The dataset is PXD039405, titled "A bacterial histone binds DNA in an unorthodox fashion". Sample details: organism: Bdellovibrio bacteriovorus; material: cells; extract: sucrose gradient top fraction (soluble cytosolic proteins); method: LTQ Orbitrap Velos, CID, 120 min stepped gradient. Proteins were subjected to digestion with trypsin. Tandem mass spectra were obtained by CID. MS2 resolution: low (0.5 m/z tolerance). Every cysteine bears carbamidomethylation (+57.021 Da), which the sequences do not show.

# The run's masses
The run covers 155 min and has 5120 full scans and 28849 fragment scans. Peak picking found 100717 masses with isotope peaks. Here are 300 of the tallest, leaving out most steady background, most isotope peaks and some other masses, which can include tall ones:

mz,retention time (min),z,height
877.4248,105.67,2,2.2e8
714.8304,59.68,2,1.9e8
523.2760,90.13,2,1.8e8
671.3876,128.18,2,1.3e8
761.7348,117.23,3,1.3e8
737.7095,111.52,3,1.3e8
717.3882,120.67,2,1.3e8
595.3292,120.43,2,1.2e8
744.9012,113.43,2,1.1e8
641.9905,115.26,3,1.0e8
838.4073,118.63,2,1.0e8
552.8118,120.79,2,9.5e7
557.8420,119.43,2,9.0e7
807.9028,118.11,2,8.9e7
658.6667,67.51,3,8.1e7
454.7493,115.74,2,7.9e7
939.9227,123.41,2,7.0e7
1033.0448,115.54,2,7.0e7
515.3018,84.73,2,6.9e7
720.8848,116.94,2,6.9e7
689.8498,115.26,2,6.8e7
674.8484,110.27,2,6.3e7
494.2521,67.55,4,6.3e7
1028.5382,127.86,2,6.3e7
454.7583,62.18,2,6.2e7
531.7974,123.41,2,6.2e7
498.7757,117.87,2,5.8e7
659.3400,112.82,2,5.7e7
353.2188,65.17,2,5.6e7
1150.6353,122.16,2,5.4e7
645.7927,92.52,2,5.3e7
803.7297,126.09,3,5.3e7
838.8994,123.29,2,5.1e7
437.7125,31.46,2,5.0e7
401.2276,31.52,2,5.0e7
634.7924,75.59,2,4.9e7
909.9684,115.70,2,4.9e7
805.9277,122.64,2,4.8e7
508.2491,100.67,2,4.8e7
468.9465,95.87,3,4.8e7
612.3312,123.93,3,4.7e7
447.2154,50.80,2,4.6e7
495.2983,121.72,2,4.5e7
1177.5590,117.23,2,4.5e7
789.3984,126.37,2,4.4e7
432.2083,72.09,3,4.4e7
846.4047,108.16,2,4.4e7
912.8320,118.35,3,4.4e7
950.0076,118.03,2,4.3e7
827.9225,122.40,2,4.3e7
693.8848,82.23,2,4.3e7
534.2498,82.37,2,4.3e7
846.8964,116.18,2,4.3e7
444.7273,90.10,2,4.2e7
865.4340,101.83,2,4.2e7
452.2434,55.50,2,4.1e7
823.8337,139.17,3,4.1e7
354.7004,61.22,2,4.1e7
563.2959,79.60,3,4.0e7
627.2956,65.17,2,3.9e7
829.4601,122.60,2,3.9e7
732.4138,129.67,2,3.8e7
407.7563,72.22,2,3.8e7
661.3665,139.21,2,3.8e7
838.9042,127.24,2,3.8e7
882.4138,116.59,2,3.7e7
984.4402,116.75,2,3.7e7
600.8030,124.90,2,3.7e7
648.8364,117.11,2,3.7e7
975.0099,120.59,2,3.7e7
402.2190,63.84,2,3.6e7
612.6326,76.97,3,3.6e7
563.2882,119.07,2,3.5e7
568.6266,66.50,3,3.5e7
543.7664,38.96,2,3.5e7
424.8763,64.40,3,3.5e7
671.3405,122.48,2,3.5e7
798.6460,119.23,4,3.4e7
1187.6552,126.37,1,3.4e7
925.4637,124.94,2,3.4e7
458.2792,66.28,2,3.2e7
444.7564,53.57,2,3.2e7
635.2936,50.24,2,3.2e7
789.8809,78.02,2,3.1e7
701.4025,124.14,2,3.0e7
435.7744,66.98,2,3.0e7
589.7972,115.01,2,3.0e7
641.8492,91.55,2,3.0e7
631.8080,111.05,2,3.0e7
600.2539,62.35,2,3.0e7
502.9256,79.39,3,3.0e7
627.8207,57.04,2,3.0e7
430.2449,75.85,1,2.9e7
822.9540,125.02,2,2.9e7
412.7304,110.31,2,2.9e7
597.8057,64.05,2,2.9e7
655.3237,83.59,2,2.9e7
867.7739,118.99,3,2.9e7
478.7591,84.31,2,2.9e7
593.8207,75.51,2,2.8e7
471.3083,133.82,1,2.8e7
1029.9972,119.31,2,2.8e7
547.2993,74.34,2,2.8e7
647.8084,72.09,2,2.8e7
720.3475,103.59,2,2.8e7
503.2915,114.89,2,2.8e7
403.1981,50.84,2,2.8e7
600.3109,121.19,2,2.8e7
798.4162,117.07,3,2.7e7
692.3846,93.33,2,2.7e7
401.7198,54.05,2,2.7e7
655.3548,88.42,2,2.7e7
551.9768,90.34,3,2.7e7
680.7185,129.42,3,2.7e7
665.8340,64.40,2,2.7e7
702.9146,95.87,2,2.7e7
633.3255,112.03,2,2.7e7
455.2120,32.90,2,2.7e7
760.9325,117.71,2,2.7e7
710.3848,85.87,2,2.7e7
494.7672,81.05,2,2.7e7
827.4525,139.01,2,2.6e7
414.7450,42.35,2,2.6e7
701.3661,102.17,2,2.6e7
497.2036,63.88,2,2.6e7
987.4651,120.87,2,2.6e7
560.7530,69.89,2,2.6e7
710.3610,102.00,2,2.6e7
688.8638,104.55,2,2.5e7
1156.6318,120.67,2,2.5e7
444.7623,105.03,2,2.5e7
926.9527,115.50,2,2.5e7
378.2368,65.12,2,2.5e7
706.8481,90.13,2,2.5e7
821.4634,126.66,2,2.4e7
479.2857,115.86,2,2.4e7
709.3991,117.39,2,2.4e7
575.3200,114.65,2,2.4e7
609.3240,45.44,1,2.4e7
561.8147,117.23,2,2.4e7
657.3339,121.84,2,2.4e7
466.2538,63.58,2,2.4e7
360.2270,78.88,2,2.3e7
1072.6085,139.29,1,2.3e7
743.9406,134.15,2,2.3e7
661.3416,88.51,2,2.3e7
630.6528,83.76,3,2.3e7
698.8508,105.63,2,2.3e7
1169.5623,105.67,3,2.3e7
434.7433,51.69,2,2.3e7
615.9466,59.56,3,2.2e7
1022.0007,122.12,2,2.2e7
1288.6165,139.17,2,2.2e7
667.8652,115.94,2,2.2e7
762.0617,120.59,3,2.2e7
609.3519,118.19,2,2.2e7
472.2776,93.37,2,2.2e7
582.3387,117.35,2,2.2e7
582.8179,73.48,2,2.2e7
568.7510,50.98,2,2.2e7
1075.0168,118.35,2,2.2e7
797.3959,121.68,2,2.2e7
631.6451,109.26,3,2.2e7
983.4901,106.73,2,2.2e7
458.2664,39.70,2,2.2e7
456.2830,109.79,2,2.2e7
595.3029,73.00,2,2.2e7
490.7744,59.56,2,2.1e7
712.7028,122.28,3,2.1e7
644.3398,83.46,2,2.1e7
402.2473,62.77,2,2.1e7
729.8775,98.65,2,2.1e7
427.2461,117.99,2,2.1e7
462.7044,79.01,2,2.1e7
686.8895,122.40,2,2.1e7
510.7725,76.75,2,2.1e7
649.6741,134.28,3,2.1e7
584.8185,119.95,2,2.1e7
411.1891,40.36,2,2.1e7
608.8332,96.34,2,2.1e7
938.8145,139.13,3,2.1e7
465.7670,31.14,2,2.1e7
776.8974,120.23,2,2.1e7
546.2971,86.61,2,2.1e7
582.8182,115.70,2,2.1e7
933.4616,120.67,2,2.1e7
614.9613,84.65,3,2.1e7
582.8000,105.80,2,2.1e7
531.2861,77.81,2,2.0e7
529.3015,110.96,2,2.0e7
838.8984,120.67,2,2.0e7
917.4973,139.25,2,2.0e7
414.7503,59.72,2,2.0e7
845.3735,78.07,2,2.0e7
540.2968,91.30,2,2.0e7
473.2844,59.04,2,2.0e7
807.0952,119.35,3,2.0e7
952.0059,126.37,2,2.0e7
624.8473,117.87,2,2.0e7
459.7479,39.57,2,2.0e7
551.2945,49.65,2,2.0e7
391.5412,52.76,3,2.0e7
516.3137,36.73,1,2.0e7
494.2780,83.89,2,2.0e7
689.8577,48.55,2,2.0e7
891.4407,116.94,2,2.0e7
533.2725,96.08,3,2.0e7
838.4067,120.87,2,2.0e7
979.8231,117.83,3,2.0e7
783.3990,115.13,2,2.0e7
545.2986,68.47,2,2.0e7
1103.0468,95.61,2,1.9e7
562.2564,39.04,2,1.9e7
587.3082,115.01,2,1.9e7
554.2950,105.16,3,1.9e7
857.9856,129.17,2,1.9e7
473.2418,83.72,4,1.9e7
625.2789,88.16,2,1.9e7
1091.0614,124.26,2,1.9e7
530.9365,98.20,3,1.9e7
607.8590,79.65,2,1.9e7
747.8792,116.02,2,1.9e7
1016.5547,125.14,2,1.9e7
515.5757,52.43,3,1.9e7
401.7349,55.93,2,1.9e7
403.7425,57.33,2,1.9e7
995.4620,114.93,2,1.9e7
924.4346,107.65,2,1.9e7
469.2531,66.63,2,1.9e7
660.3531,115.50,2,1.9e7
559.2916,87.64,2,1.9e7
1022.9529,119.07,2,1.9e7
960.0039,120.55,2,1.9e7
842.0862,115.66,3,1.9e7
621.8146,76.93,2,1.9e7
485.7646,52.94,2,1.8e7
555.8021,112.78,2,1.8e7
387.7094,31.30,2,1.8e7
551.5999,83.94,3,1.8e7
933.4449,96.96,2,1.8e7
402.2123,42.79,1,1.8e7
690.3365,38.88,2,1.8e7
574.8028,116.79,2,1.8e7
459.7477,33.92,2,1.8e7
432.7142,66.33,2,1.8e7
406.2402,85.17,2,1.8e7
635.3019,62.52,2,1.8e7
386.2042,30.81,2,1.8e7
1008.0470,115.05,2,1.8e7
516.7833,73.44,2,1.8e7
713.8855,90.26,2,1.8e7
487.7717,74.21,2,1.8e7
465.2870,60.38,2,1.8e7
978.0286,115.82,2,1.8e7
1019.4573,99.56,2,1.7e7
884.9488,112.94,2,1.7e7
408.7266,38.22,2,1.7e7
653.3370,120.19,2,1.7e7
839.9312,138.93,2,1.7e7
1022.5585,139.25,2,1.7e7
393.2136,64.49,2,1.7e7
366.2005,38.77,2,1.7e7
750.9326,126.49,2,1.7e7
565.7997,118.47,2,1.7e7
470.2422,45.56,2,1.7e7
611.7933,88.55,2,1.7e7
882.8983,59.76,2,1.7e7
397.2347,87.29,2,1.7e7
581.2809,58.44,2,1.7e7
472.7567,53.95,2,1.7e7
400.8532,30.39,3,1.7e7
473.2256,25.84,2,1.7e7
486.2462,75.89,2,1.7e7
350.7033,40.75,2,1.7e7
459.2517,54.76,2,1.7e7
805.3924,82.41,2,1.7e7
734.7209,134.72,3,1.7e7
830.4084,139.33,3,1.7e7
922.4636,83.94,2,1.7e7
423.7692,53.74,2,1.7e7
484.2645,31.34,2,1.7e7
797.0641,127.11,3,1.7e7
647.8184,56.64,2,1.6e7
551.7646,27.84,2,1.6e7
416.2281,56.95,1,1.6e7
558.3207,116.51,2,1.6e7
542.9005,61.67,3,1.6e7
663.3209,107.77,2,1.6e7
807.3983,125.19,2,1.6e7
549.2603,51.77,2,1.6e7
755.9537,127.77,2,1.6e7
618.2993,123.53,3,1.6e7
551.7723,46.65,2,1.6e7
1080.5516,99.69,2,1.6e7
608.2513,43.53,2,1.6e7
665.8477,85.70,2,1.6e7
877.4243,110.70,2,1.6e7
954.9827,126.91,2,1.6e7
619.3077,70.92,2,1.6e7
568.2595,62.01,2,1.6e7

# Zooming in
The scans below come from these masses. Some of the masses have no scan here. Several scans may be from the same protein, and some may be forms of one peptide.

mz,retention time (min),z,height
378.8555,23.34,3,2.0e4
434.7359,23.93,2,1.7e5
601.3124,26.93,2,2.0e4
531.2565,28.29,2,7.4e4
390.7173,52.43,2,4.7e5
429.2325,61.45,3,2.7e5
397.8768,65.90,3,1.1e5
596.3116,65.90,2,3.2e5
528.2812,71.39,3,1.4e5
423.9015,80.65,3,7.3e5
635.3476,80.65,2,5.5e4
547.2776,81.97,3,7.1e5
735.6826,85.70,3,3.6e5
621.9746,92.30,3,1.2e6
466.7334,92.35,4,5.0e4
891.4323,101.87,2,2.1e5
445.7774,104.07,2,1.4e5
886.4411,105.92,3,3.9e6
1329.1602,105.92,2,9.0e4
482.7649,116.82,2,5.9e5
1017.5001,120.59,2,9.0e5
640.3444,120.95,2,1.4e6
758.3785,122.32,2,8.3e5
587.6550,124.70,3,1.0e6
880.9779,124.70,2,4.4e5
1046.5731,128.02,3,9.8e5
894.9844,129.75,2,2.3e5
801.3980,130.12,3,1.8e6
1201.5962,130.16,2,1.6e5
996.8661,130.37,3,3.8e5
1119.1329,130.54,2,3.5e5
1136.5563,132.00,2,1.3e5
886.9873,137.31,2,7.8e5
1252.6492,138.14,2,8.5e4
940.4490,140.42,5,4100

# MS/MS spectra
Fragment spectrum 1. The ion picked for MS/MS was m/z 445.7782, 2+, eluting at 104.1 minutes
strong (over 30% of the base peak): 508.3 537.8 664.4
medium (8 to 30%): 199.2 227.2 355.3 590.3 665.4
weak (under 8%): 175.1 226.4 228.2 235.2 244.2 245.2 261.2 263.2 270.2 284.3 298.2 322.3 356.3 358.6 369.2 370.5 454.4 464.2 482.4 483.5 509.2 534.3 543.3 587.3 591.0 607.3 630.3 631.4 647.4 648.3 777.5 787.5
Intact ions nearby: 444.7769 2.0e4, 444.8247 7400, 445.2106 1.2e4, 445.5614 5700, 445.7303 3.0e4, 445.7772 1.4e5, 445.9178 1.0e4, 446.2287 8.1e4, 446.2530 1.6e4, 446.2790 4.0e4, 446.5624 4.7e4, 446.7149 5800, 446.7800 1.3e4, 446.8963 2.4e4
Matches:
- LLGVVSFR | 99%
From: Magnesium transporter MgtE (mgtE, Q6MK67)
Ions assigned:
175.1 → y1
199.2 → a2
227.2 → b2
284.3 → b3
322.3 → y2
355.3 → a4
482.4 → b5
483.5 → b5 isotope
508.3 → y4
509.2 → y4 isotope
590.3 → y5-NH3
607.3 → y5
647.4 → y6-NH3
648.3 → y6-NH3 isotope
664.4 → y6
665.4 → y6 isotope
777.5 → y7

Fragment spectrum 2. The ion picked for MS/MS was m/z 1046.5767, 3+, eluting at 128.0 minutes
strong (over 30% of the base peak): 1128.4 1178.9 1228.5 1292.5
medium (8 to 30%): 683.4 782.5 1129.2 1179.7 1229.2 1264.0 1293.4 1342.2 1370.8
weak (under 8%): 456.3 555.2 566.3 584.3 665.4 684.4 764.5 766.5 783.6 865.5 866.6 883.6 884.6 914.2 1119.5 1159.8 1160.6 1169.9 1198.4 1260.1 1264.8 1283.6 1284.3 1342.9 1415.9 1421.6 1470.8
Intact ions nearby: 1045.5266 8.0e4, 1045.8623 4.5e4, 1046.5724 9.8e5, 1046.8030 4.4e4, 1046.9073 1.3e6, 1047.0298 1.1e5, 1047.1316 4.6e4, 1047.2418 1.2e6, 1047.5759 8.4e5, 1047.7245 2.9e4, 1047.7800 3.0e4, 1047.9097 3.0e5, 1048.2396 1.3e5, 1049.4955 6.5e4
Matches:
- VVVTGVGAVTPLGNTIEDSWAAAIRGQSGIAK | 90%
From: 3-oxoacyl-[acyl-carrier-protein] synthase 2 (fabF, Q6MLJ9)
Ions assigned:
456.3 → b5
683.4 → b8
684.4 → b8 isotope
764.5 → b9-H2O
782.5 → b9
783.6 → b9 isotope
865.5 → b10-H2O
866.6 → b10-H2O isotope
883.6 → b10
884.6 → b10 isotope
1128.4 → y22^2
1178.9 → y23^2
1228.5 → y24^2
1264.0 → y25^2
1292.5 → y26^2
1342.2 → y27^2
1415.9 → y14

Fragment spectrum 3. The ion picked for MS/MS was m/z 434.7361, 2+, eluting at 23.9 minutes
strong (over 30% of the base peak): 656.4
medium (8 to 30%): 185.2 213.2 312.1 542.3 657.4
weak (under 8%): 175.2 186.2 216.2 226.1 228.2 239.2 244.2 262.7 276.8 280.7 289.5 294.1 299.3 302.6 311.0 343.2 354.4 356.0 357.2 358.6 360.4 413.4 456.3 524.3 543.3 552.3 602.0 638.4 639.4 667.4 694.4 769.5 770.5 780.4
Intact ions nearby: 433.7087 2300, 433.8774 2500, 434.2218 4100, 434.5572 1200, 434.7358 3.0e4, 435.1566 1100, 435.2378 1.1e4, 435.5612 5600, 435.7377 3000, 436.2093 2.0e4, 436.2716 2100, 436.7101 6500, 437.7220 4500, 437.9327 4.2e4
Matches:
- VLNETHR | 99%
From: Soluble lytic murein transglycosylase (Bd1285, Q6MNH0)
Ions assigned:
175.2 → y1
185.2 → a2
213.2 → b2
262.7 → y4-H2O^2
312.1 → y2
413.4 → y3
456.3 → b4
524.3 → y4-H2O
542.3 → y4
543.3 → y4 isotope
638.4 → y5-H2O
639.4 → y5-NH3
656.4 → y5
657.4 → y5 isotope
694.4 → b6
769.5 → y6
770.5 → y6 isotope

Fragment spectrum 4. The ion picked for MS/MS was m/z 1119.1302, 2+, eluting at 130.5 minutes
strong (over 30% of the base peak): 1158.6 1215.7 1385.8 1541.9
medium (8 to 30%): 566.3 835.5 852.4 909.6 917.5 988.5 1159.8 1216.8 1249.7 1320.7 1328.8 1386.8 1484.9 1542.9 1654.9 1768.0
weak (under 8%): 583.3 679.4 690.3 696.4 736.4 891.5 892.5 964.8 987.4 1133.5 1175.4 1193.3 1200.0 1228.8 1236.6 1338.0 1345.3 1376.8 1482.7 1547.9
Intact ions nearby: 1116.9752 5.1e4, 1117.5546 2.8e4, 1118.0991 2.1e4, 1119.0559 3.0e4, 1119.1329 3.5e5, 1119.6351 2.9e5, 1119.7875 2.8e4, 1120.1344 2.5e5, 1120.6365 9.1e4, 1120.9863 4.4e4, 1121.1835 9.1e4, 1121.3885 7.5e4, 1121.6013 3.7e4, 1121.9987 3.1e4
Matches:
- NQAGVIIGVGIGGLANIEETAIK | 99%
From: 3-oxoacyl-[acyl-carrier-protein] synthase 2 (fabF, Q6MLJ9)
Ions assigned:
566.3 → b6-NH3
583.3 → b6
679.4 → b7-NH3
690.3 → y6
696.4 → b7
736.4 → b8-NH3
835.5 → b9-NH3
852.4 → b9
891.5 → b10-H2O
892.5 → b10-NH3
909.6 → b10
917.5 → y8
988.5 → y9
1158.6 → y11
1159.8 → y11 isotope
1215.7 → y12
1216.8 → y12 isotope
1249.7 → b14
1320.7 → b15
1328.8 → y13
1385.8 → y14
1386.8 → y14 isotope
1484.9 → y15
1541.9 → y16
1542.9 → y16 isotope
1547.9 → b17
1654.9 → y17
1768.0 → y18

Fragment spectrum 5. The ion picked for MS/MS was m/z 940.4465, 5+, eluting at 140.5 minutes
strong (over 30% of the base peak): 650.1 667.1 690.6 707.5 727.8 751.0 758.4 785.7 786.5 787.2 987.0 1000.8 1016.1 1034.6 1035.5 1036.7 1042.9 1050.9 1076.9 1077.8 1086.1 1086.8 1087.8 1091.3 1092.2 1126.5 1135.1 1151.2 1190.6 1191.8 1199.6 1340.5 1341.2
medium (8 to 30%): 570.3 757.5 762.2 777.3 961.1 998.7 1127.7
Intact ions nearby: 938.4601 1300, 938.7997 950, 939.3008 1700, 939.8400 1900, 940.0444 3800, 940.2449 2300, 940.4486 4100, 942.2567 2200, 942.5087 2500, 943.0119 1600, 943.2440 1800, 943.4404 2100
Matches: unassigned

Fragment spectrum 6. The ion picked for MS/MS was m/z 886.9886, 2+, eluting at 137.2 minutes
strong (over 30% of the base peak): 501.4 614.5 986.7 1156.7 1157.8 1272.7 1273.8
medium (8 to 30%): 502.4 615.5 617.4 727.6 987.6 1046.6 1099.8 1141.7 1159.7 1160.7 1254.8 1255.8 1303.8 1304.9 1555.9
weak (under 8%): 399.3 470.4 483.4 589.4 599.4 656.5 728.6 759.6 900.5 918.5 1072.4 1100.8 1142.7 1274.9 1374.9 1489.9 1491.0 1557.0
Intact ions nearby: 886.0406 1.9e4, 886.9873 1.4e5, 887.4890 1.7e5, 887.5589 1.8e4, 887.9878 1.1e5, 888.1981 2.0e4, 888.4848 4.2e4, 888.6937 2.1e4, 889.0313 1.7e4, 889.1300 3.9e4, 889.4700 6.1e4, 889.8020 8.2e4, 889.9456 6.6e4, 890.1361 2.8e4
Matches:
- SPVDAFGLMQLLPSVAK | 99%
From: Soluble lytic murein transglycosylase (Bd1285, Q6MNH0)
Ions assigned:
399.3 → b4
470.4 → b5
483.4 → y5-H2O
501.4 → y5
502.4 → y5 isotope
589.4 → a6
599.4 → b6-H2O
614.5 → y6
615.5 → y6 isotope
617.4 → b6
656.5 → b7-H2O
727.6 → y7
728.6 → y7 isotope
759.6 → a8
900.5 → b9-H2O
918.5 → b9
986.7 → y9
987.6 → y9 isotope
1046.6 → b10
1099.8 → y10
1100.8 → y10 isotope
1141.7 → b11-H2O
1156.7 → y11
1157.8 → y11 isotope
1159.7 → b11
1160.7 → b11 isotope
1254.8 → b12-H2O
1255.8 → b12-NH3
1272.7 → b12
1273.8 → b12 isotope
1303.8 → y12
1304.9 → y12 isotope
1374.9 → y13
1489.9 → y14
1491.0 → y14 isotope
1555.9 → b15
1557.0 → b15 isotope

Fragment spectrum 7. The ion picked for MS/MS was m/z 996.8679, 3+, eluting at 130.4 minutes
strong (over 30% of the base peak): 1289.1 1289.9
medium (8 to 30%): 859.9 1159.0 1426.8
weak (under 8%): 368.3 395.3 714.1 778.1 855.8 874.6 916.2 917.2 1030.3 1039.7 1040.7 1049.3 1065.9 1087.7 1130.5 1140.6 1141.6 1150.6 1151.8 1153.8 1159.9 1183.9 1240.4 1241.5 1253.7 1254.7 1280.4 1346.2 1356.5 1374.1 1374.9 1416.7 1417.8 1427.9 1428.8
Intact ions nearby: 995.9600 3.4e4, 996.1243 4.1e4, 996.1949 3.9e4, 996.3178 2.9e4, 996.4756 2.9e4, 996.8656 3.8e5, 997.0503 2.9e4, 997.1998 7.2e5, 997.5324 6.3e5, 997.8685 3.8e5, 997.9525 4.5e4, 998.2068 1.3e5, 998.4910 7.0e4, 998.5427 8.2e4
Matches:
- QNGLPYGEALDLYKPEINVPLGAFELK | 90%
From: Soluble lytic murein transglycosylase (Bd1285, Q6MNH0)
Ions assigned:
714.1 → y13^2
778.1 → y14^2
859.9 → y15^2 or y23^3
874.6 → y8
1030.3 → y18^2
1049.3 → b19-H2O^2
1065.9 → y19^2
1087.7 → y10
1140.6 → b11-H2O
1141.6 → b11-H2O isotope
1159.0 → y21^2
1240.4 → y22^2
1253.7 → b12-H2O
1254.7 → b12-H2O isotope
1289.1 → y23^2
1374.1 → y25^2
1416.7 → b13-H2O
1426.8 → y13
1427.9 → y13 isotope

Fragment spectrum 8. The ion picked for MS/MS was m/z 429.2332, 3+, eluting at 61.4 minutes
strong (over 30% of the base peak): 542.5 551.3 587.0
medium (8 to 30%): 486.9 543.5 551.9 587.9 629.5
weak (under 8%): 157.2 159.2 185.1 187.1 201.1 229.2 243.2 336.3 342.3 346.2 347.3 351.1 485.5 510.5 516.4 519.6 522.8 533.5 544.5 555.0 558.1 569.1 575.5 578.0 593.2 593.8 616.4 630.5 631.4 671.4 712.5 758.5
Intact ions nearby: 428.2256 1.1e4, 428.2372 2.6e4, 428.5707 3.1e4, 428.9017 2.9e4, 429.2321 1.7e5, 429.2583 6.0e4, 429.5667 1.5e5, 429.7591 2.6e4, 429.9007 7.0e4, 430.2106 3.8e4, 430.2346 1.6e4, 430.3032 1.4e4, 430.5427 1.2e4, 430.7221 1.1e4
Matches:
- IAEIM(ox)HTDVLK | 98%
From: Magnesium transporter MgtE (mgtE, Q6MK67)
Ions assigned:
157.2 → a2
185.1 → b2
243.2 → y2-NH3
342.3 → y3-NH3
486.9 → y8^2
542.5 → y9-H2O^2
551.3 → y9^2
575.5 → y5
587.0 → y10^2
712.5 → y6

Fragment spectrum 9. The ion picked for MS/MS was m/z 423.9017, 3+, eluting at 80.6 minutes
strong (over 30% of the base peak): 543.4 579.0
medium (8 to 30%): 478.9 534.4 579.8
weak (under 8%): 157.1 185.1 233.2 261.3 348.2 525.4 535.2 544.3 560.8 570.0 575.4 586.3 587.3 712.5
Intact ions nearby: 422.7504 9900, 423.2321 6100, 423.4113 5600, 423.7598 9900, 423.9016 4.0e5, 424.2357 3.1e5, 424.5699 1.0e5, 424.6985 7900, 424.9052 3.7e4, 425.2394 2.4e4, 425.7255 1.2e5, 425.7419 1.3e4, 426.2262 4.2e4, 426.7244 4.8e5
Relative to scan 8, this peptide measures about 15.99 Da lighter. The peaks in common include scan 8's b2, y5 and y6. Moved by the same mass, divided by the ion's charge: that scan's y8^2 to 478.9, y9^2 to 543.4, y10^2 to 579.0.
Matches:
- IAEIMHTDVLK | 99%
From: Magnesium transporter MgtE (mgtE, Q6MK67)
Ions assigned:
157.1 → a2
185.1 → b2
478.9 → y8^2
534.4 → y9-H2O^2
543.4 → y9^2
570.0 → y10-H2O^2
575.4 → y5
579.0 → y10^2
712.5 → y6

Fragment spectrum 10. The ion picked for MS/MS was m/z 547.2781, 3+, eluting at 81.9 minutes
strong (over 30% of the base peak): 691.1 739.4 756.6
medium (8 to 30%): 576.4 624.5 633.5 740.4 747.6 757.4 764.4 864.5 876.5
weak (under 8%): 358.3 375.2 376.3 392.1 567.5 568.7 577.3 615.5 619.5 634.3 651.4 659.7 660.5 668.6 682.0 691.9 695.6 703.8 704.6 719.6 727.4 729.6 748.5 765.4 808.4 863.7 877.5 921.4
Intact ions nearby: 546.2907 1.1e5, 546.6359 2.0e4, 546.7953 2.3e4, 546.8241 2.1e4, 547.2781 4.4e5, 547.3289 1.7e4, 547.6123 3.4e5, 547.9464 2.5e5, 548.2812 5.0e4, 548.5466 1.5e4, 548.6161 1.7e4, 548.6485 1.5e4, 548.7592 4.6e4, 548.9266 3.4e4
Matches:
- KMDEFIHYSIAASK | 99%
From: 3-oxoacyl-[acyl-carrier-protein] synthase 2 (fabF, Q6MLJ9)
Ions assigned:
375.2 → b3
376.3 → y4
576.4 → y6
577.3 → y6 isotope
624.5 → y11-H2O^2 or b10-NH3^2
633.5 → y11^2
651.4 → b5
691.1 → y12^2
739.4 → y7
740.4 → y7 isotope
747.6 → b13^2 or y13-H2O^2
756.6 → y13^2
764.4 → b6
765.4 → b6 isotope
876.5 → y8
877.5 → y8 isotope

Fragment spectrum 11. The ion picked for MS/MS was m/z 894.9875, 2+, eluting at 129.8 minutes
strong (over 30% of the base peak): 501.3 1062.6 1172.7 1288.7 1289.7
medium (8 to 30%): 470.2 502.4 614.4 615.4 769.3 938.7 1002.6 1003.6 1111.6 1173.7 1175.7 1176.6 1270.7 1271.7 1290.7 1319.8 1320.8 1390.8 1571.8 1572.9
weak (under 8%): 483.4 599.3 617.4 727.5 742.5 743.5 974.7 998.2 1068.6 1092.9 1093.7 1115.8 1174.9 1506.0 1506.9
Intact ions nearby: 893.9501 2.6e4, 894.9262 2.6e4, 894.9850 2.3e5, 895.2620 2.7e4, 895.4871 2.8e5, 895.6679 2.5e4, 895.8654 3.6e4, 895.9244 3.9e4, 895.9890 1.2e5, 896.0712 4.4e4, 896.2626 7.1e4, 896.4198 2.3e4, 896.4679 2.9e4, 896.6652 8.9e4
Relative to scan 6, this peptide measures about 16.00 Da heavier. Shared peaks include scan 6's b5, b6, y5, y6 and y7. Shifted by that mass: that scan's b10 to 1062.6, b11 to 1175.7, b12 to 1288.7, b15 to 1571.8, y9 to 1002.6.
Matches:
- SPVDAFGLM(ox)QLLPSVAK | 99%
From: Soluble lytic murein transglycosylase (Bd1285, Q6MNH0)
Ions assigned:
470.2 → b5
483.4 → y5-H2O
501.3 → y5
502.4 → y5 isotope
599.3 → b6-H2O
614.4 → y6
615.4 → y6 isotope
617.4 → b6
727.5 → y7
769.3 → b8-H2O
1002.6 → y9
1003.6 → y9 isotope
1062.6 → b10
1115.8 → y10
1172.7 → y11
1173.7 → y11 isotope
1175.7 → b11
1176.6 → b11 isotope
1270.7 → b12-H2O
1271.7 → b12-H2O isotope
1288.7 → b12
1289.7 → b12 isotope
1319.8 → y12
1320.8 → y12 isotope
1390.8 → y13
1506.0 → y14
1506.9 → y14 isotope
1571.8 → b15
1572.9 → b15 isotope

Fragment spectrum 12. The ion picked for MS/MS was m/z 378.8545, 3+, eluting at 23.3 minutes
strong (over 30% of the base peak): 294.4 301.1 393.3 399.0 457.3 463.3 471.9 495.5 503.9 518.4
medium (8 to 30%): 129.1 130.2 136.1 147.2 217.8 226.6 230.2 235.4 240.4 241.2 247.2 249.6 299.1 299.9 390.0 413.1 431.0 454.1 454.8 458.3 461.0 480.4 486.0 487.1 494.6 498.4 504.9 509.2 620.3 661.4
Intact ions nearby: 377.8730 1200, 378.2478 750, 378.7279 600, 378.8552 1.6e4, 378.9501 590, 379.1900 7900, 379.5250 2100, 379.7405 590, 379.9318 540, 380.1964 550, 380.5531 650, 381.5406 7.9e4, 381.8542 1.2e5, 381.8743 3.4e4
Matches:
- KKEEYYM(ox)K | 99%
From: Soluble lytic murein transglycosylase (Bd1285, Q6MNH0)
Ions assigned:
129.1 → y1-H2O or b2^2
136.1 → Y immonium
147.2 → y1
294.4 → y2
457.3 → y3
458.3 → y3 isotope
503.9 → y7^2
620.3 → y4

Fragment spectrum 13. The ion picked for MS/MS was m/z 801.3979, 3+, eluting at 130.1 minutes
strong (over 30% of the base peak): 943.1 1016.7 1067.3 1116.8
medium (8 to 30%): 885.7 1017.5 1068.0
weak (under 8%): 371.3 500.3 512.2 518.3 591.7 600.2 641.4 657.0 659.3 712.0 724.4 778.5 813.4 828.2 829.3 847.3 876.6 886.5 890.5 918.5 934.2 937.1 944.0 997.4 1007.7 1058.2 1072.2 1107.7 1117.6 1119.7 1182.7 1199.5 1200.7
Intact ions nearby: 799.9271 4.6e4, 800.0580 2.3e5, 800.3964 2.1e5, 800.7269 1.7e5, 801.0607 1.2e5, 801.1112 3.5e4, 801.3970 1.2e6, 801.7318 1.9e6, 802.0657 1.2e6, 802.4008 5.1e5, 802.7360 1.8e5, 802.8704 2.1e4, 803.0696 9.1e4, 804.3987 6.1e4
Matches:
- GIVTFDDVATAIQEEATEDIHK | 99%
From: Magnesium transporter MgtE (mgtE, Q6MK67)
Ions assigned:
371.3 → b4
500.3 → b5-H2O
712.0 → y19^3
778.5 → y14^2
813.4 → y7
828.2 → y15^2
885.7 → y16^2
943.1 → y17^2
1016.7 → y18^2
1058.2 → y19-H2O^2
1067.3 → y19^2
1107.7 → y20-H2O^2
1116.8 → y20^2

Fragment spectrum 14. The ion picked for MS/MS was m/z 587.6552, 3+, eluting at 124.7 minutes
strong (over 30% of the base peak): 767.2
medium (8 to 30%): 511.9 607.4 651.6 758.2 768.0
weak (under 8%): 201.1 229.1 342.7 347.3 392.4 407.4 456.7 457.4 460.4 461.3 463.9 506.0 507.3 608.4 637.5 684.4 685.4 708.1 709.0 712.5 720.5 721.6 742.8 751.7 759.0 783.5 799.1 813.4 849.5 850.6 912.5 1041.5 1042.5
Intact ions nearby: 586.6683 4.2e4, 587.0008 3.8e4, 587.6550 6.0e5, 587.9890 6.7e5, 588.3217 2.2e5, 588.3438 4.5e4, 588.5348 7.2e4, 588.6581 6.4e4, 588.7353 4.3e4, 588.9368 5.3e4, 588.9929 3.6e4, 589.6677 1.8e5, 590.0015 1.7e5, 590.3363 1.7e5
Matches:
- DLPRTEAEELFLSLK | 99%
From: Magnesium transporter MgtE (mgtE, Q6MK67)
Ions assigned:
201.1 → a2
229.1 → b2
347.3 → y3
456.7 → b8^2
460.4 → y4
461.3 → y4 isotope
511.9 → y13^3
607.4 → y5
608.4 → y5 isotope
651.6 → b11^2
684.4 → a6
708.1 → b12^2
712.5 → b6
720.5 → y6
721.6 → y6 isotope
758.2 → y13-H2O^2
767.2 → y13^2
783.5 → b7
799.1 → b14-H2O^2
849.5 → y7
850.6 → y7 isotope
912.5 → b8
1041.5 → b9
1042.5 → b9 isotope

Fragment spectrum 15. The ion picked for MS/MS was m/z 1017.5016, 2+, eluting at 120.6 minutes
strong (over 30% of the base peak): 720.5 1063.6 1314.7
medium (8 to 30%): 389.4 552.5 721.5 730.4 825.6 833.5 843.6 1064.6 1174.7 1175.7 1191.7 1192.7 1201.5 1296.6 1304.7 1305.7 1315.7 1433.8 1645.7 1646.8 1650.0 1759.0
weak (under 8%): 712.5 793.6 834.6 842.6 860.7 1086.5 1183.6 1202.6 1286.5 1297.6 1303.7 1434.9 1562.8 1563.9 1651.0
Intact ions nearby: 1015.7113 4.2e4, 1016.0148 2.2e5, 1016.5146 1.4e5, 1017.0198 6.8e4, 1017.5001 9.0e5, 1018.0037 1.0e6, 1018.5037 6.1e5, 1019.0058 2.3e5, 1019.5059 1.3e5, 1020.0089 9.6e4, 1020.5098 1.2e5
Matches:
- EALASEELQDDLPAYIEK | 99%
From: Soluble lytic murein transglycosylase (Bd1285, Q6MNH0)
Ions assigned:
389.4 → y3
552.5 → y4
712.5 → b7-H2O
720.5 → y6
721.5 → y6 isotope
730.4 → b7
825.6 → b8-H2O or y14^2
833.5 → y7
834.6 → y7 isotope
843.6 → b8
1063.6 → y9
1064.6 → y9 isotope
1086.5 → b10
1174.7 → y10-NH3
1183.6 → b11-H2O
1191.7 → y10
1192.7 → y10 isotope
1201.5 → b11
1202.6 → b11 isotope
1296.6 → b12-H2O
1304.7 → y11
1305.7 → y11 isotope
1314.7 → b12
1315.7 → b12 isotope
1433.8 → y12
1434.9 → y12 isotope
1562.8 → y13
1563.9 → y13 isotope
1645.7 → b15
1646.8 → b15 isotope
1650.0 → y14
1651.0 → y14 isotope
1759.0 → b16

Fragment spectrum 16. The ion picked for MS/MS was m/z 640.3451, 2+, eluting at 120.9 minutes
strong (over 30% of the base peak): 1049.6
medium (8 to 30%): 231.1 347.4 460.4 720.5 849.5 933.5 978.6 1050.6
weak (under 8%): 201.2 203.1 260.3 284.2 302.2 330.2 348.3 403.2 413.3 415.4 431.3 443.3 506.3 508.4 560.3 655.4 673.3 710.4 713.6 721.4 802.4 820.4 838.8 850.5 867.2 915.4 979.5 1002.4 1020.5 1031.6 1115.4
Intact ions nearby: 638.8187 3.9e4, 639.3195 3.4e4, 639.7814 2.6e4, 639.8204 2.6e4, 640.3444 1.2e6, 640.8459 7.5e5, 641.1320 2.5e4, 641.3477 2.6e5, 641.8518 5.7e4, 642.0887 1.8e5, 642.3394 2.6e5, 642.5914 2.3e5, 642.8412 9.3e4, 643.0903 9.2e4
Compared with scan 14, this peptide measures about 481.27 Da lighter. Recurring here: scan 14's y3, y4, y6 and y7. Shifted by that mass: that scan's b6 to 231.1 (b2 here), b7 to 302.2 (b3 here), b8 to 431.3 (b4 here), b9 to 560.3 (b5 here).
Matches:
- TEAEELFLSLK | 99%
From: Magnesium transporter MgtE (mgtE, Q6MK67)
Ions assigned:
203.1 → a2
231.1 → b2
260.3 → y2
284.2 → b3-H2O
302.2 → b3
330.2 → y3-NH3
347.4 → y3
431.3 → b4
460.4 → y4
560.3 → b5
655.4 → b6-H2O
673.3 → b6
720.5 → y6
721.4 → y6 isotope
802.4 → b7-H2O
820.4 → b7
849.5 → y7
850.5 → y7 isotope
915.4 → b8-H2O
933.5 → b8
978.6 → y8
979.5 → y8 isotope
1020.5 → b9
1031.6 → y9-H2O
1049.6 → y9
1050.6 → y9 isotope

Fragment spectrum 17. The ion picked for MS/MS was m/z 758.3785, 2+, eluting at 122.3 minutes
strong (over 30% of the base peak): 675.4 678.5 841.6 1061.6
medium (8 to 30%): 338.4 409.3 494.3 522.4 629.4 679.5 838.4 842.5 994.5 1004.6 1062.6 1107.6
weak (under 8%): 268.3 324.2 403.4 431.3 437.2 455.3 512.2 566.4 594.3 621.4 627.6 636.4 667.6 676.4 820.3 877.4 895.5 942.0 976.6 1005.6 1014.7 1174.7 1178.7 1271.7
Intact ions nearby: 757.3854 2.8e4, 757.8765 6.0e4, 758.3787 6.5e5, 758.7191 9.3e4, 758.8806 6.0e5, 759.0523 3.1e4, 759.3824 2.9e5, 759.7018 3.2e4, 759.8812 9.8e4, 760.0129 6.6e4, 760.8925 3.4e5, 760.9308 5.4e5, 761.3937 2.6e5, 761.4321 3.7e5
Matches:
- EDPLGYYGVLAYR | 99%
From: Soluble lytic murein transglycosylase (Bd1285, Q6MNH0)
Ions assigned:
324.2 → b3-H2O
338.4 → y2
409.3 → y3
437.2 → b4-H2O
455.3 → b4
494.3 → b5-H2O
512.2 → b5
522.4 → y4
621.4 → y5
636.4 → y11^2
675.4 → b6
676.4 → b6 isotope
678.5 → y6
679.5 → y6 isotope
820.3 → b7-H2O
838.4 → b7
841.6 → y7
842.5 → y7 isotope
877.4 → b8-H2O
895.5 → b8
976.6 → b9-H2O
994.5 → b9
1004.6 → y8
1005.6 → y8 isotope
1061.6 → y9
1062.6 → y9 isotope
1107.6 → b10
1174.7 → y10
1178.7 → b11
1271.7 → y11

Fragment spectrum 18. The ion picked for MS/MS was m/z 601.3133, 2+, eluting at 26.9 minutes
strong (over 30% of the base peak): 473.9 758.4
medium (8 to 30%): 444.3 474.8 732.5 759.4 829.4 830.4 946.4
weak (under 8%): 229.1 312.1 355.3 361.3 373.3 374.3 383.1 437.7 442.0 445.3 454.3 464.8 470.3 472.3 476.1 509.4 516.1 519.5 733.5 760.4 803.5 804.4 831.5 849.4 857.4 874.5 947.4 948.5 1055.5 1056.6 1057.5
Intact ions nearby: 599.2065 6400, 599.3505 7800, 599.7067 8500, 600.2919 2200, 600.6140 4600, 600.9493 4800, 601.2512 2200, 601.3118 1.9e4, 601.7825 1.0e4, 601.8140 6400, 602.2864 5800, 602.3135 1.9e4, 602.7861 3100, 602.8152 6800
Matches:
- ALSTRNDAPEK | 99%
From: 3-oxoacyl-[acyl-carrier-protein] synthase 2 (fabF, Q6MLJ9)
Ions assigned:
444.3 → y4
509.4 → y9^2
758.4 → b7
759.4 → b7 isotope
829.4 → y7 or b8
1055.5 → b10
1056.6 → b10 isotope

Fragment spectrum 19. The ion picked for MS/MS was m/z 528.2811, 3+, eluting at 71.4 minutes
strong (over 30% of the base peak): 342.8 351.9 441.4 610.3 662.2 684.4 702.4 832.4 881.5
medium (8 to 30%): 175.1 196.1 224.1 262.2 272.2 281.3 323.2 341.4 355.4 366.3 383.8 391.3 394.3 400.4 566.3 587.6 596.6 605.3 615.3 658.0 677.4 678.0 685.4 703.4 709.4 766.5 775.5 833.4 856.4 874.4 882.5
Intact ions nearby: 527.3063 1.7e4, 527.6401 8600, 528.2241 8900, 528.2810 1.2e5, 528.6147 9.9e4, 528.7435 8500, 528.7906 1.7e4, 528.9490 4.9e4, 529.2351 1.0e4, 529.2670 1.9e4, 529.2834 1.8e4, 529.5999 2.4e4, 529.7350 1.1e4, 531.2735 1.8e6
Matches:
- IHM(ox)VIVGDPTIESR | 99%
From: Putative glycosyltransferase (Bd1868, Q6MLY5)
Ions assigned:
175.1 → y1
196.1 → y3^2
262.2 → y2
351.9 → y6^2
355.4 → b6^2
383.8 → b7^2
391.3 → y3
400.4 → y7-H2O^2
441.4 → b8^2
605.3 → y5
610.3 → b5
658.0 → y12-H2O^2
684.4 → y6-H2O
702.4 → y6
703.4 → y6 isotope
709.4 → b6
766.5 → b7
856.4 → y8-H2O
874.4 → y8
881.5 → b8
882.5 → b8 isotope

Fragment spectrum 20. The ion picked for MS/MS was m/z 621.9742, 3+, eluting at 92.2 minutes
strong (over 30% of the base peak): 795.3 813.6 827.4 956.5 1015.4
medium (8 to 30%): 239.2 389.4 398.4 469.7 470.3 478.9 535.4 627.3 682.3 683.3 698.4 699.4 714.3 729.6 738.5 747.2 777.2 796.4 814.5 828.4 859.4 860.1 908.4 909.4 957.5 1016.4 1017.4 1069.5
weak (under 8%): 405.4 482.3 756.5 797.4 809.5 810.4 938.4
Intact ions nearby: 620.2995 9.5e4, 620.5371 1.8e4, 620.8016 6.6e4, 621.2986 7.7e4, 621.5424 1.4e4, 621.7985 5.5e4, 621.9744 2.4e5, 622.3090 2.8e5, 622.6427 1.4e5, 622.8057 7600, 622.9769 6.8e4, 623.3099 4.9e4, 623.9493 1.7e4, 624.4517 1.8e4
Matches:
- THDQAELIEEATHLEK | 99%
From: Magnesium transporter MgtE (mgtE, Q6MK67)
Ions assigned:
239.2 → b2
398.4 → b7^2
469.7 → y8-H2O^2
478.9 → y8^2
482.3 → b4
535.4 → y9^2
627.3 → y5
682.3 → b6
683.3 → b6 isotope
698.4 → y6
699.4 → y6 isotope
738.5 → b13^2
777.2 → b7-H2O
795.3 → b7
796.4 → b7 isotope
809.5 → y7-H2O
810.4 → y7-NH3
813.6 → y14^2
827.4 → y7
828.4 → y7 isotope
859.4 → b15^2
908.4 → b8
909.4 → b8 isotope
938.4 → y8-H2O
956.5 → y8
957.5 → y8 isotope
1069.5 → y9

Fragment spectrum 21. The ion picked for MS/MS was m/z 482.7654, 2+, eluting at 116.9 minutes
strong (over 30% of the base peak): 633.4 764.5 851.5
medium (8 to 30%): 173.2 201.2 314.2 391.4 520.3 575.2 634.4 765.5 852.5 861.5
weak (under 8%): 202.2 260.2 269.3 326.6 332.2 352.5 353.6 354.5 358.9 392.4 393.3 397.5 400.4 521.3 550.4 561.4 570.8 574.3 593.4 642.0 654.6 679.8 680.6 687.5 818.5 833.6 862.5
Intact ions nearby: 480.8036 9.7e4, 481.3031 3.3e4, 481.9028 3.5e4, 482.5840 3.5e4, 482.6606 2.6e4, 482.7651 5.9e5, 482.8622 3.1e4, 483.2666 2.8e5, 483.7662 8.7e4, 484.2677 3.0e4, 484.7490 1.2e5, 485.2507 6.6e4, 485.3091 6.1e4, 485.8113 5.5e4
Matches:
- ISMLEMLK | 70%
- ISMLEMIK | 30%
These differ only by I and L, which have the same mass.
From: Magnesium transporter MgtE (mgtE, Q6MK67)
Ions assigned (first sequence):
173.2 → a2
201.2 → b2
260.2 → y2
314.2 → b3-H2O
332.2 → b3
391.4 → y3
392.4 → y3 isotope
520.3 → y4
521.3 → y4 isotope
633.4 → y5
634.4 → y5 isotope
687.5 → b6-H2O
764.5 → y6
765.5 → y6 isotope
818.5 → b7
833.6 → y7-H2O
851.5 → y7
852.5 → y7 isotope

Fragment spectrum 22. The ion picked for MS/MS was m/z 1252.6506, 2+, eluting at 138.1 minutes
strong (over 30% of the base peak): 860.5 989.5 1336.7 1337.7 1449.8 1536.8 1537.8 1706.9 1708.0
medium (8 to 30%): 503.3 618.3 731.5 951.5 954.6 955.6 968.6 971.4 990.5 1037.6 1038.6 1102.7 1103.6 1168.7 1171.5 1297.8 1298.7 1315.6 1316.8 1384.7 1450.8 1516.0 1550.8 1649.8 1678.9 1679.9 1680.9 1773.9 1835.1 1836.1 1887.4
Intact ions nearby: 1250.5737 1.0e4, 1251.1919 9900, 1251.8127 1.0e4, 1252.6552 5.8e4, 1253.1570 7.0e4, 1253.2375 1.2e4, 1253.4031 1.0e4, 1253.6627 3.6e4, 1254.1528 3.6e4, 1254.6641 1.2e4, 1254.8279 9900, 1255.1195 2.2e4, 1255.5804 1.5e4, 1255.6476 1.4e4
Matches:
- VDVNELQGLSLFSIEELDVQTR | 99%
From: Soluble lytic murein transglycosylase (Bd1285, Q6MNH0)
Ions assigned:
503.3 → y4
618.3 → y5
731.5 → y6
860.5 → y7
951.5 → b9-NH3
968.6 → b9
989.5 → y8
990.5 → y8 isotope
1037.6 → b10-H2O
1102.7 → y9
1103.6 → y9 isotope
1168.7 → b11
1171.5 → y10-H2O
1297.8 → b12-H2O
1315.6 → b12
1316.8 → b12 isotope
1336.7 → y11
1337.7 → y11 isotope
1384.7 → b13-H2O
1449.8 → y12
1450.8 → y12 isotope
1536.8 → y13
1537.8 → y13 isotope
1649.8 → y14
1706.9 → y15
1708.0 → y15 isotope
1773.9 → b16
1835.1 → y16
1836.1 → y16 isotope

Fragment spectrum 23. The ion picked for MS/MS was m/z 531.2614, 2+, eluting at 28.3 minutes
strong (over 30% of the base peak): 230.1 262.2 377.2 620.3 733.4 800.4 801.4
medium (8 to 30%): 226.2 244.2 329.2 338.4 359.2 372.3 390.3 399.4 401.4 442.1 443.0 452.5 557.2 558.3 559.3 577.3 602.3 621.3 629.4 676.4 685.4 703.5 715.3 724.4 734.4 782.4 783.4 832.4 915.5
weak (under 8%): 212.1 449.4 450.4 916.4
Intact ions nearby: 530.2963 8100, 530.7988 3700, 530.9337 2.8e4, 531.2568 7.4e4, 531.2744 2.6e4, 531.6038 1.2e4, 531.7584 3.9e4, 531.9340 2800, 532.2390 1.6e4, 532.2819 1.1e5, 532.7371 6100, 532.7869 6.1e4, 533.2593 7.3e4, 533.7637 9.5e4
Matches:
- KAEIDENSR | 30%
From: Head-tail preconnector protein of prophage CP-933U (Z3098, A0A9Q7EFT6, Escherichia coli), if the peptide is right
Ions assigned:
244.2 → y2-H2O or y4-H2O^2
262.2 → y2
329.2 → b3
359.2 → y3-NH3
557.2 → b5
602.3 → y5-H2O
620.3 → y5
621.3 → y5 isotope
715.3 → y6-H2O
733.4 → y6
734.4 → y6 isotope
782.4 → b7-H2O
783.4 → b7-NH3
800.4 → b7
801.4 → b7 isotope
915.5 → y8-H2O

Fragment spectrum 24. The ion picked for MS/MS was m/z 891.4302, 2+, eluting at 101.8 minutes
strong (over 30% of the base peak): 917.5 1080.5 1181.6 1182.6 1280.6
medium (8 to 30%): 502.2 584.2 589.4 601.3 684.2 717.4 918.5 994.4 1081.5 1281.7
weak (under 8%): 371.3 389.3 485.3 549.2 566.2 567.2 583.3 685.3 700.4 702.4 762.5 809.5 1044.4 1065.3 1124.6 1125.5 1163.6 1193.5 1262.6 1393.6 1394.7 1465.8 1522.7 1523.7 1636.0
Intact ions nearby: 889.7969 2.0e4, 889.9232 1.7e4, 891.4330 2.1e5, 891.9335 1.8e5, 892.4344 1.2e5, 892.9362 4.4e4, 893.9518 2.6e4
Matches:
- DSNGQVTYEAQSLELK | 99%
From: Putative glycosyltransferase (Bd1868, Q6MLY5)
Ions assigned:
371.3 → y3-H2O
389.3 → y3
502.2 → b5
583.3 → b6-H2O
584.2 → b6-NH3
589.4 → y5
601.3 → b6
684.2 → b7-H2O
700.4 → y6-NH3
702.4 → b7
717.4 → y6
917.5 → y8
918.5 → y8 isotope
994.4 → b9
1065.3 → b10
1080.5 → y9
1081.5 → y9 isotope
1163.6 → y10-H2O
1181.6 → y10
1182.6 → y10 isotope
1193.5 → b11
1262.6 → b12-H2O
1280.6 → y11
1281.7 → y11 isotope
1393.6 → b13
1394.7 → b13 isotope
1465.8 → y13
1522.7 → b14
1523.7 → b14 isotope

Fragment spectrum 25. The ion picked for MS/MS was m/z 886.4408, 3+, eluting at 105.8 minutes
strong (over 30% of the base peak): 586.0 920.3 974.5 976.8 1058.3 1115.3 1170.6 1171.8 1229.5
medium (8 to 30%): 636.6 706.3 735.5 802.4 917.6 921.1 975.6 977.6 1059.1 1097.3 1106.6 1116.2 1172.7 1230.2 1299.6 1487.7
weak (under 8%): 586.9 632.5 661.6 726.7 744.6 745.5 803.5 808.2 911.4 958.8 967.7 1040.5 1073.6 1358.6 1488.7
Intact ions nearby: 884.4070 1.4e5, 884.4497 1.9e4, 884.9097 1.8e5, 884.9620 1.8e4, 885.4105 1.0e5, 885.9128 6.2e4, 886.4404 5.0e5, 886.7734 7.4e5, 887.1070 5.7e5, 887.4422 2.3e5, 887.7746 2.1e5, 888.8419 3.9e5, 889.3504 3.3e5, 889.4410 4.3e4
Matches:
- AEDINYINAHGTSTPVGDGLETAAIK | 99%
From: 3-oxoacyl-[acyl-carrier-protein] synthase 2 (fabF, Q6MLJ9)
Ions assigned:
586.0 → y12^2
632.5 → y6
636.6 → y13^2
706.3 → b6
735.5 → b14-H2O^2
744.6 → b14^2
802.4 → y8 or b7-NH3
917.6 → y9
920.3 → y19^2
967.7 → y20-H2O^2
974.5 → y10
975.6 → y10 isotope
976.8 → y20^2
1058.3 → y21^2
1073.6 → y11
1115.3 → y22^2
1170.6 → y12
1229.5 → y24^2
1299.6 → b12
1487.7 → b14
1488.7 → b14 isotope

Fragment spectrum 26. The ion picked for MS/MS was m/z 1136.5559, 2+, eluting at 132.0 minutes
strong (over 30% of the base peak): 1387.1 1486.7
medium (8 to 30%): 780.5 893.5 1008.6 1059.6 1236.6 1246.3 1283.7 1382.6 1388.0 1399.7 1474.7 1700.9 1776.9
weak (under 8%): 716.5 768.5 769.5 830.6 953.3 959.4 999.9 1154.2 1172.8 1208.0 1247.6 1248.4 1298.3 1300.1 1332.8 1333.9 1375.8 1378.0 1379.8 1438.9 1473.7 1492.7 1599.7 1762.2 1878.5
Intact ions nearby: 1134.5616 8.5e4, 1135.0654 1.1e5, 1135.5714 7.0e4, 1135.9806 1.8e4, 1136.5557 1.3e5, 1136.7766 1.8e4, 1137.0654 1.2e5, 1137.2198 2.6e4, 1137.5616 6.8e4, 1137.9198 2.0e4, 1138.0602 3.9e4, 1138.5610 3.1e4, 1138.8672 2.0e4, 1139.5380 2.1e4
Matches:
- DNTLQTISYLDDIGNLTTM(ox)K | 90%
From: Outer membrane lipoprotein carrier protein (lolA, Q6MGT0)
Ions assigned:
768.5 → b7-H2O
780.5 → y7
893.5 → y8
1008.6 → y9
1236.6 → y11
1247.6 → b11-NH3
1379.8 → b12
1382.6 → y12-NH3
1399.7 → y12
1474.7 → b13-H2O
1486.7 → y13
1492.7 → b13
1599.7 → y14
1700.9 → y15
1776.9 → b16

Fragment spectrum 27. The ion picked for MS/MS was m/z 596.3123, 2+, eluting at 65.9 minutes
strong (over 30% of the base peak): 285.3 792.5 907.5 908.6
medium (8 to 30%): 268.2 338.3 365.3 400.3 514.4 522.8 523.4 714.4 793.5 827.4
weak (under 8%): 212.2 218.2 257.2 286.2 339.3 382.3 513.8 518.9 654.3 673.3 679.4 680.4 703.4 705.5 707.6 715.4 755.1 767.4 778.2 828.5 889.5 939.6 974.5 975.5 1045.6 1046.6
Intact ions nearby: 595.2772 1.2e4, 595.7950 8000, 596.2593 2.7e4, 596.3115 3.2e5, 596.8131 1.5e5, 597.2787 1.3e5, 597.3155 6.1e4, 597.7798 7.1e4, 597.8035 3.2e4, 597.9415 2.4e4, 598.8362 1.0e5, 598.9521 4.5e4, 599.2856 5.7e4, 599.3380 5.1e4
Matches:
- FHDSQVLFAK | 99%
From: Soluble lytic murein transglycosylase (Bd1285, Q6MNH0)
Ions assigned:
218.2 → y2
257.2 → a2
285.3 → b2
365.3 → y3
382.3 → b3-H2O
400.3 → b3
522.8 → y9^2
705.5 → y6
714.4 → b6
715.4 → b6 isotope
792.5 → y7
793.5 → y7 isotope
827.4 → b7
828.5 → b7 isotope
889.5 → y8-H2O
907.5 → y8
908.6 → y8 isotope
974.5 → b8
975.5 → b8 isotope
1045.6 → b9

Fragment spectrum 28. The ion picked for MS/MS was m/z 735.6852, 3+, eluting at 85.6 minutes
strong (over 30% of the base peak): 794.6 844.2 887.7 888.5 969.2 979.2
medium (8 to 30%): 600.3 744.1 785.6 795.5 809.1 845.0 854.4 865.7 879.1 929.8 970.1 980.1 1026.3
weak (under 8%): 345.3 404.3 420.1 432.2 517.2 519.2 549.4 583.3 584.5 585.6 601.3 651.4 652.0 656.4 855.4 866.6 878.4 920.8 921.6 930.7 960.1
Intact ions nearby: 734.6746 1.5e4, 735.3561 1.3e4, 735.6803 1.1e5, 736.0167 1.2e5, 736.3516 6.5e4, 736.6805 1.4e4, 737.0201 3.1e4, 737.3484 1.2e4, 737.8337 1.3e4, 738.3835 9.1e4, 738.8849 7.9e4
Matches:
- GPNYSVTSACASGVHSIGDAVR | 99%
From: 3-oxoacyl-[acyl-carrier-protein] synthase 2 (fabF, Q6MLJ9)
Ions assigned:
345.3 → y3
432.2 → b4
517.2 → y5
519.2 → b5
549.4 → y11^2
600.3 → b6-H2O
744.1 → y15^2
785.6 → y16-H2O^2
794.6 → y16^2
844.2 → y17^2
854.4 → y8
855.4 → y8 isotope
887.7 → y18^2
960.1 → y19-H2O^2
969.2 → y19^2
1026.3 → y20^2

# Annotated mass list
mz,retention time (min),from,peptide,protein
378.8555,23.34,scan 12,KKEEYYM(ox)K,Soluble lytic murein transglycosylase (Q6MNH0)
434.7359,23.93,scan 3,VLNETHR,Soluble lytic murein transglycosylase (Q6MNH0)
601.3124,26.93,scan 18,ALSTRNDAPEK,fabF
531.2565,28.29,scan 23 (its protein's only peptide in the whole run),KAEIDENSR (only a guess),"Head-tail preconnector protein of prophage CP-933U (A0A9Q7EFT6), if the peptide is right (rests on one peptide)"
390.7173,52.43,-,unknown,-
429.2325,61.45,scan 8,IAEIM(ox)HTDVLK,mgtE
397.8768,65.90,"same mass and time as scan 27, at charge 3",FHDSQVLFAK,Soluble lytic murein transglycosylase (Q6MNH0)
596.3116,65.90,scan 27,FHDSQVLFAK,Soluble lytic murein transglycosylase (Q6MNH0)
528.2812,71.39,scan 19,IHM(ox)VIVGDPTIESR,Putative glycosyltransferase (Q6MLY5)
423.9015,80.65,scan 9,IAEIMHTDVLK,mgtE
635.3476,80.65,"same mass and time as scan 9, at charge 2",IAEIMHTDVLK,mgtE
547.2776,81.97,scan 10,KMDEFIHYSIAASK,fabF
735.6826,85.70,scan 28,GPNYSVTSACASGVHSIGDAVR,fabF
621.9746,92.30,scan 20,THDQAELIEEATHLEK,mgtE
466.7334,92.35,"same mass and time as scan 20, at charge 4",THDQAELIEEATHLEK,mgtE
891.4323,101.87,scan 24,DSNGQVTYEAQSLELK,Putative glycosyltransferase (Q6MLY5)
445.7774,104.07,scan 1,LLGVVSFR,mgtE
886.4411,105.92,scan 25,AEDINYINAHGTSTPVGDGLETAAIK,fabF
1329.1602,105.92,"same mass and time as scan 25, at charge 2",AEDINYINAHGTSTPVGDGLETAAIK,fabF
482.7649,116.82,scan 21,ISMLEMLK (I or L uncertain),mgtE
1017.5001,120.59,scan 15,EALASEELQDDLPAYIEK,Soluble lytic murein transglycosylase (Q6MNH0)
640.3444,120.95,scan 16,TEAEELFLSLK,mgtE
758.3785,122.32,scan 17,EDPLGYYGVLAYR,Soluble lytic murein transglycosylase (Q6MNH0)
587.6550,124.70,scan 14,DLPRTEAEELFLSLK,mgtE
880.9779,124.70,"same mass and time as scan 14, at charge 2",DLPRTEAEELFLSLK,mgtE
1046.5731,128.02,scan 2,VVVTGVGAVTPLGNTIEDSWAAAIRGQSGIAK,fabF
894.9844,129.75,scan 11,SPVDAFGLM(ox)QLLPSVAK,Soluble lytic murein transglycosylase (Q6MNH0)
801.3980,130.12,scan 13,GIVTFDDVATAIQEEATEDIHK,mgtE
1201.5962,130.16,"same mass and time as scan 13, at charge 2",GIVTFDDVATAIQEEATEDIHK,mgtE
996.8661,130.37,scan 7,QNGLPYGEALDLYKPEINVPLGAFELK,Soluble lytic murein transglycosylase (Q6MNH0)
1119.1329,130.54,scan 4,NQAGVIIGVGIGGLANIEETAIK,fabF
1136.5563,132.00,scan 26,DNTLQTISYLDDIGNLTTM(ox)K,lolA
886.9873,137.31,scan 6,SPVDAFGLMQLLPSVAK,Soluble lytic murein transglycosylase (Q6MNH0)
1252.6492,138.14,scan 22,VDVNELQGLSLFSIEELDVQTR,Soluble lytic murein transglycosylase (Q6MNH0)
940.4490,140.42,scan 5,unknown,-

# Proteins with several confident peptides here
- Scans 1, 8, 9, 13, 14, 16, 20 and 21: 7 peptides of Magnesium transporter MgtE (mgtE, Q6MK67). These scans cover residues 39-69, 166-173, 184-194, 227-248 and 262-269 of its 447 residues.
- Scans 2, 4, 10, 18, 25 and 28: 6 peptides of 3-oxoacyl-[acyl-carrier-protein] synthase 2 (fabF, Q6MLJ9). These scans cover residues 15-46, 79-92, 108-130, 164-185, 217-227 and 304-329 of its 423 residues.
- Scans 3, 6, 7, 11, 12, 15, 17, 22 and 27: 8 peptides of Soluble lytic murein transglycosylase (Bd1285, Q6MNH0). These scans cover residues 164-181, 190-197, 316-325, 339-345, 458-470, 481-502, 617-633 and 638-664 of its 747 residues.
- Scans 19 and 24: 2 peptides of Putative glycosyltransferase (Bd1868, Q6MLY5). These scans cover residues 222-251 of its 388 residues.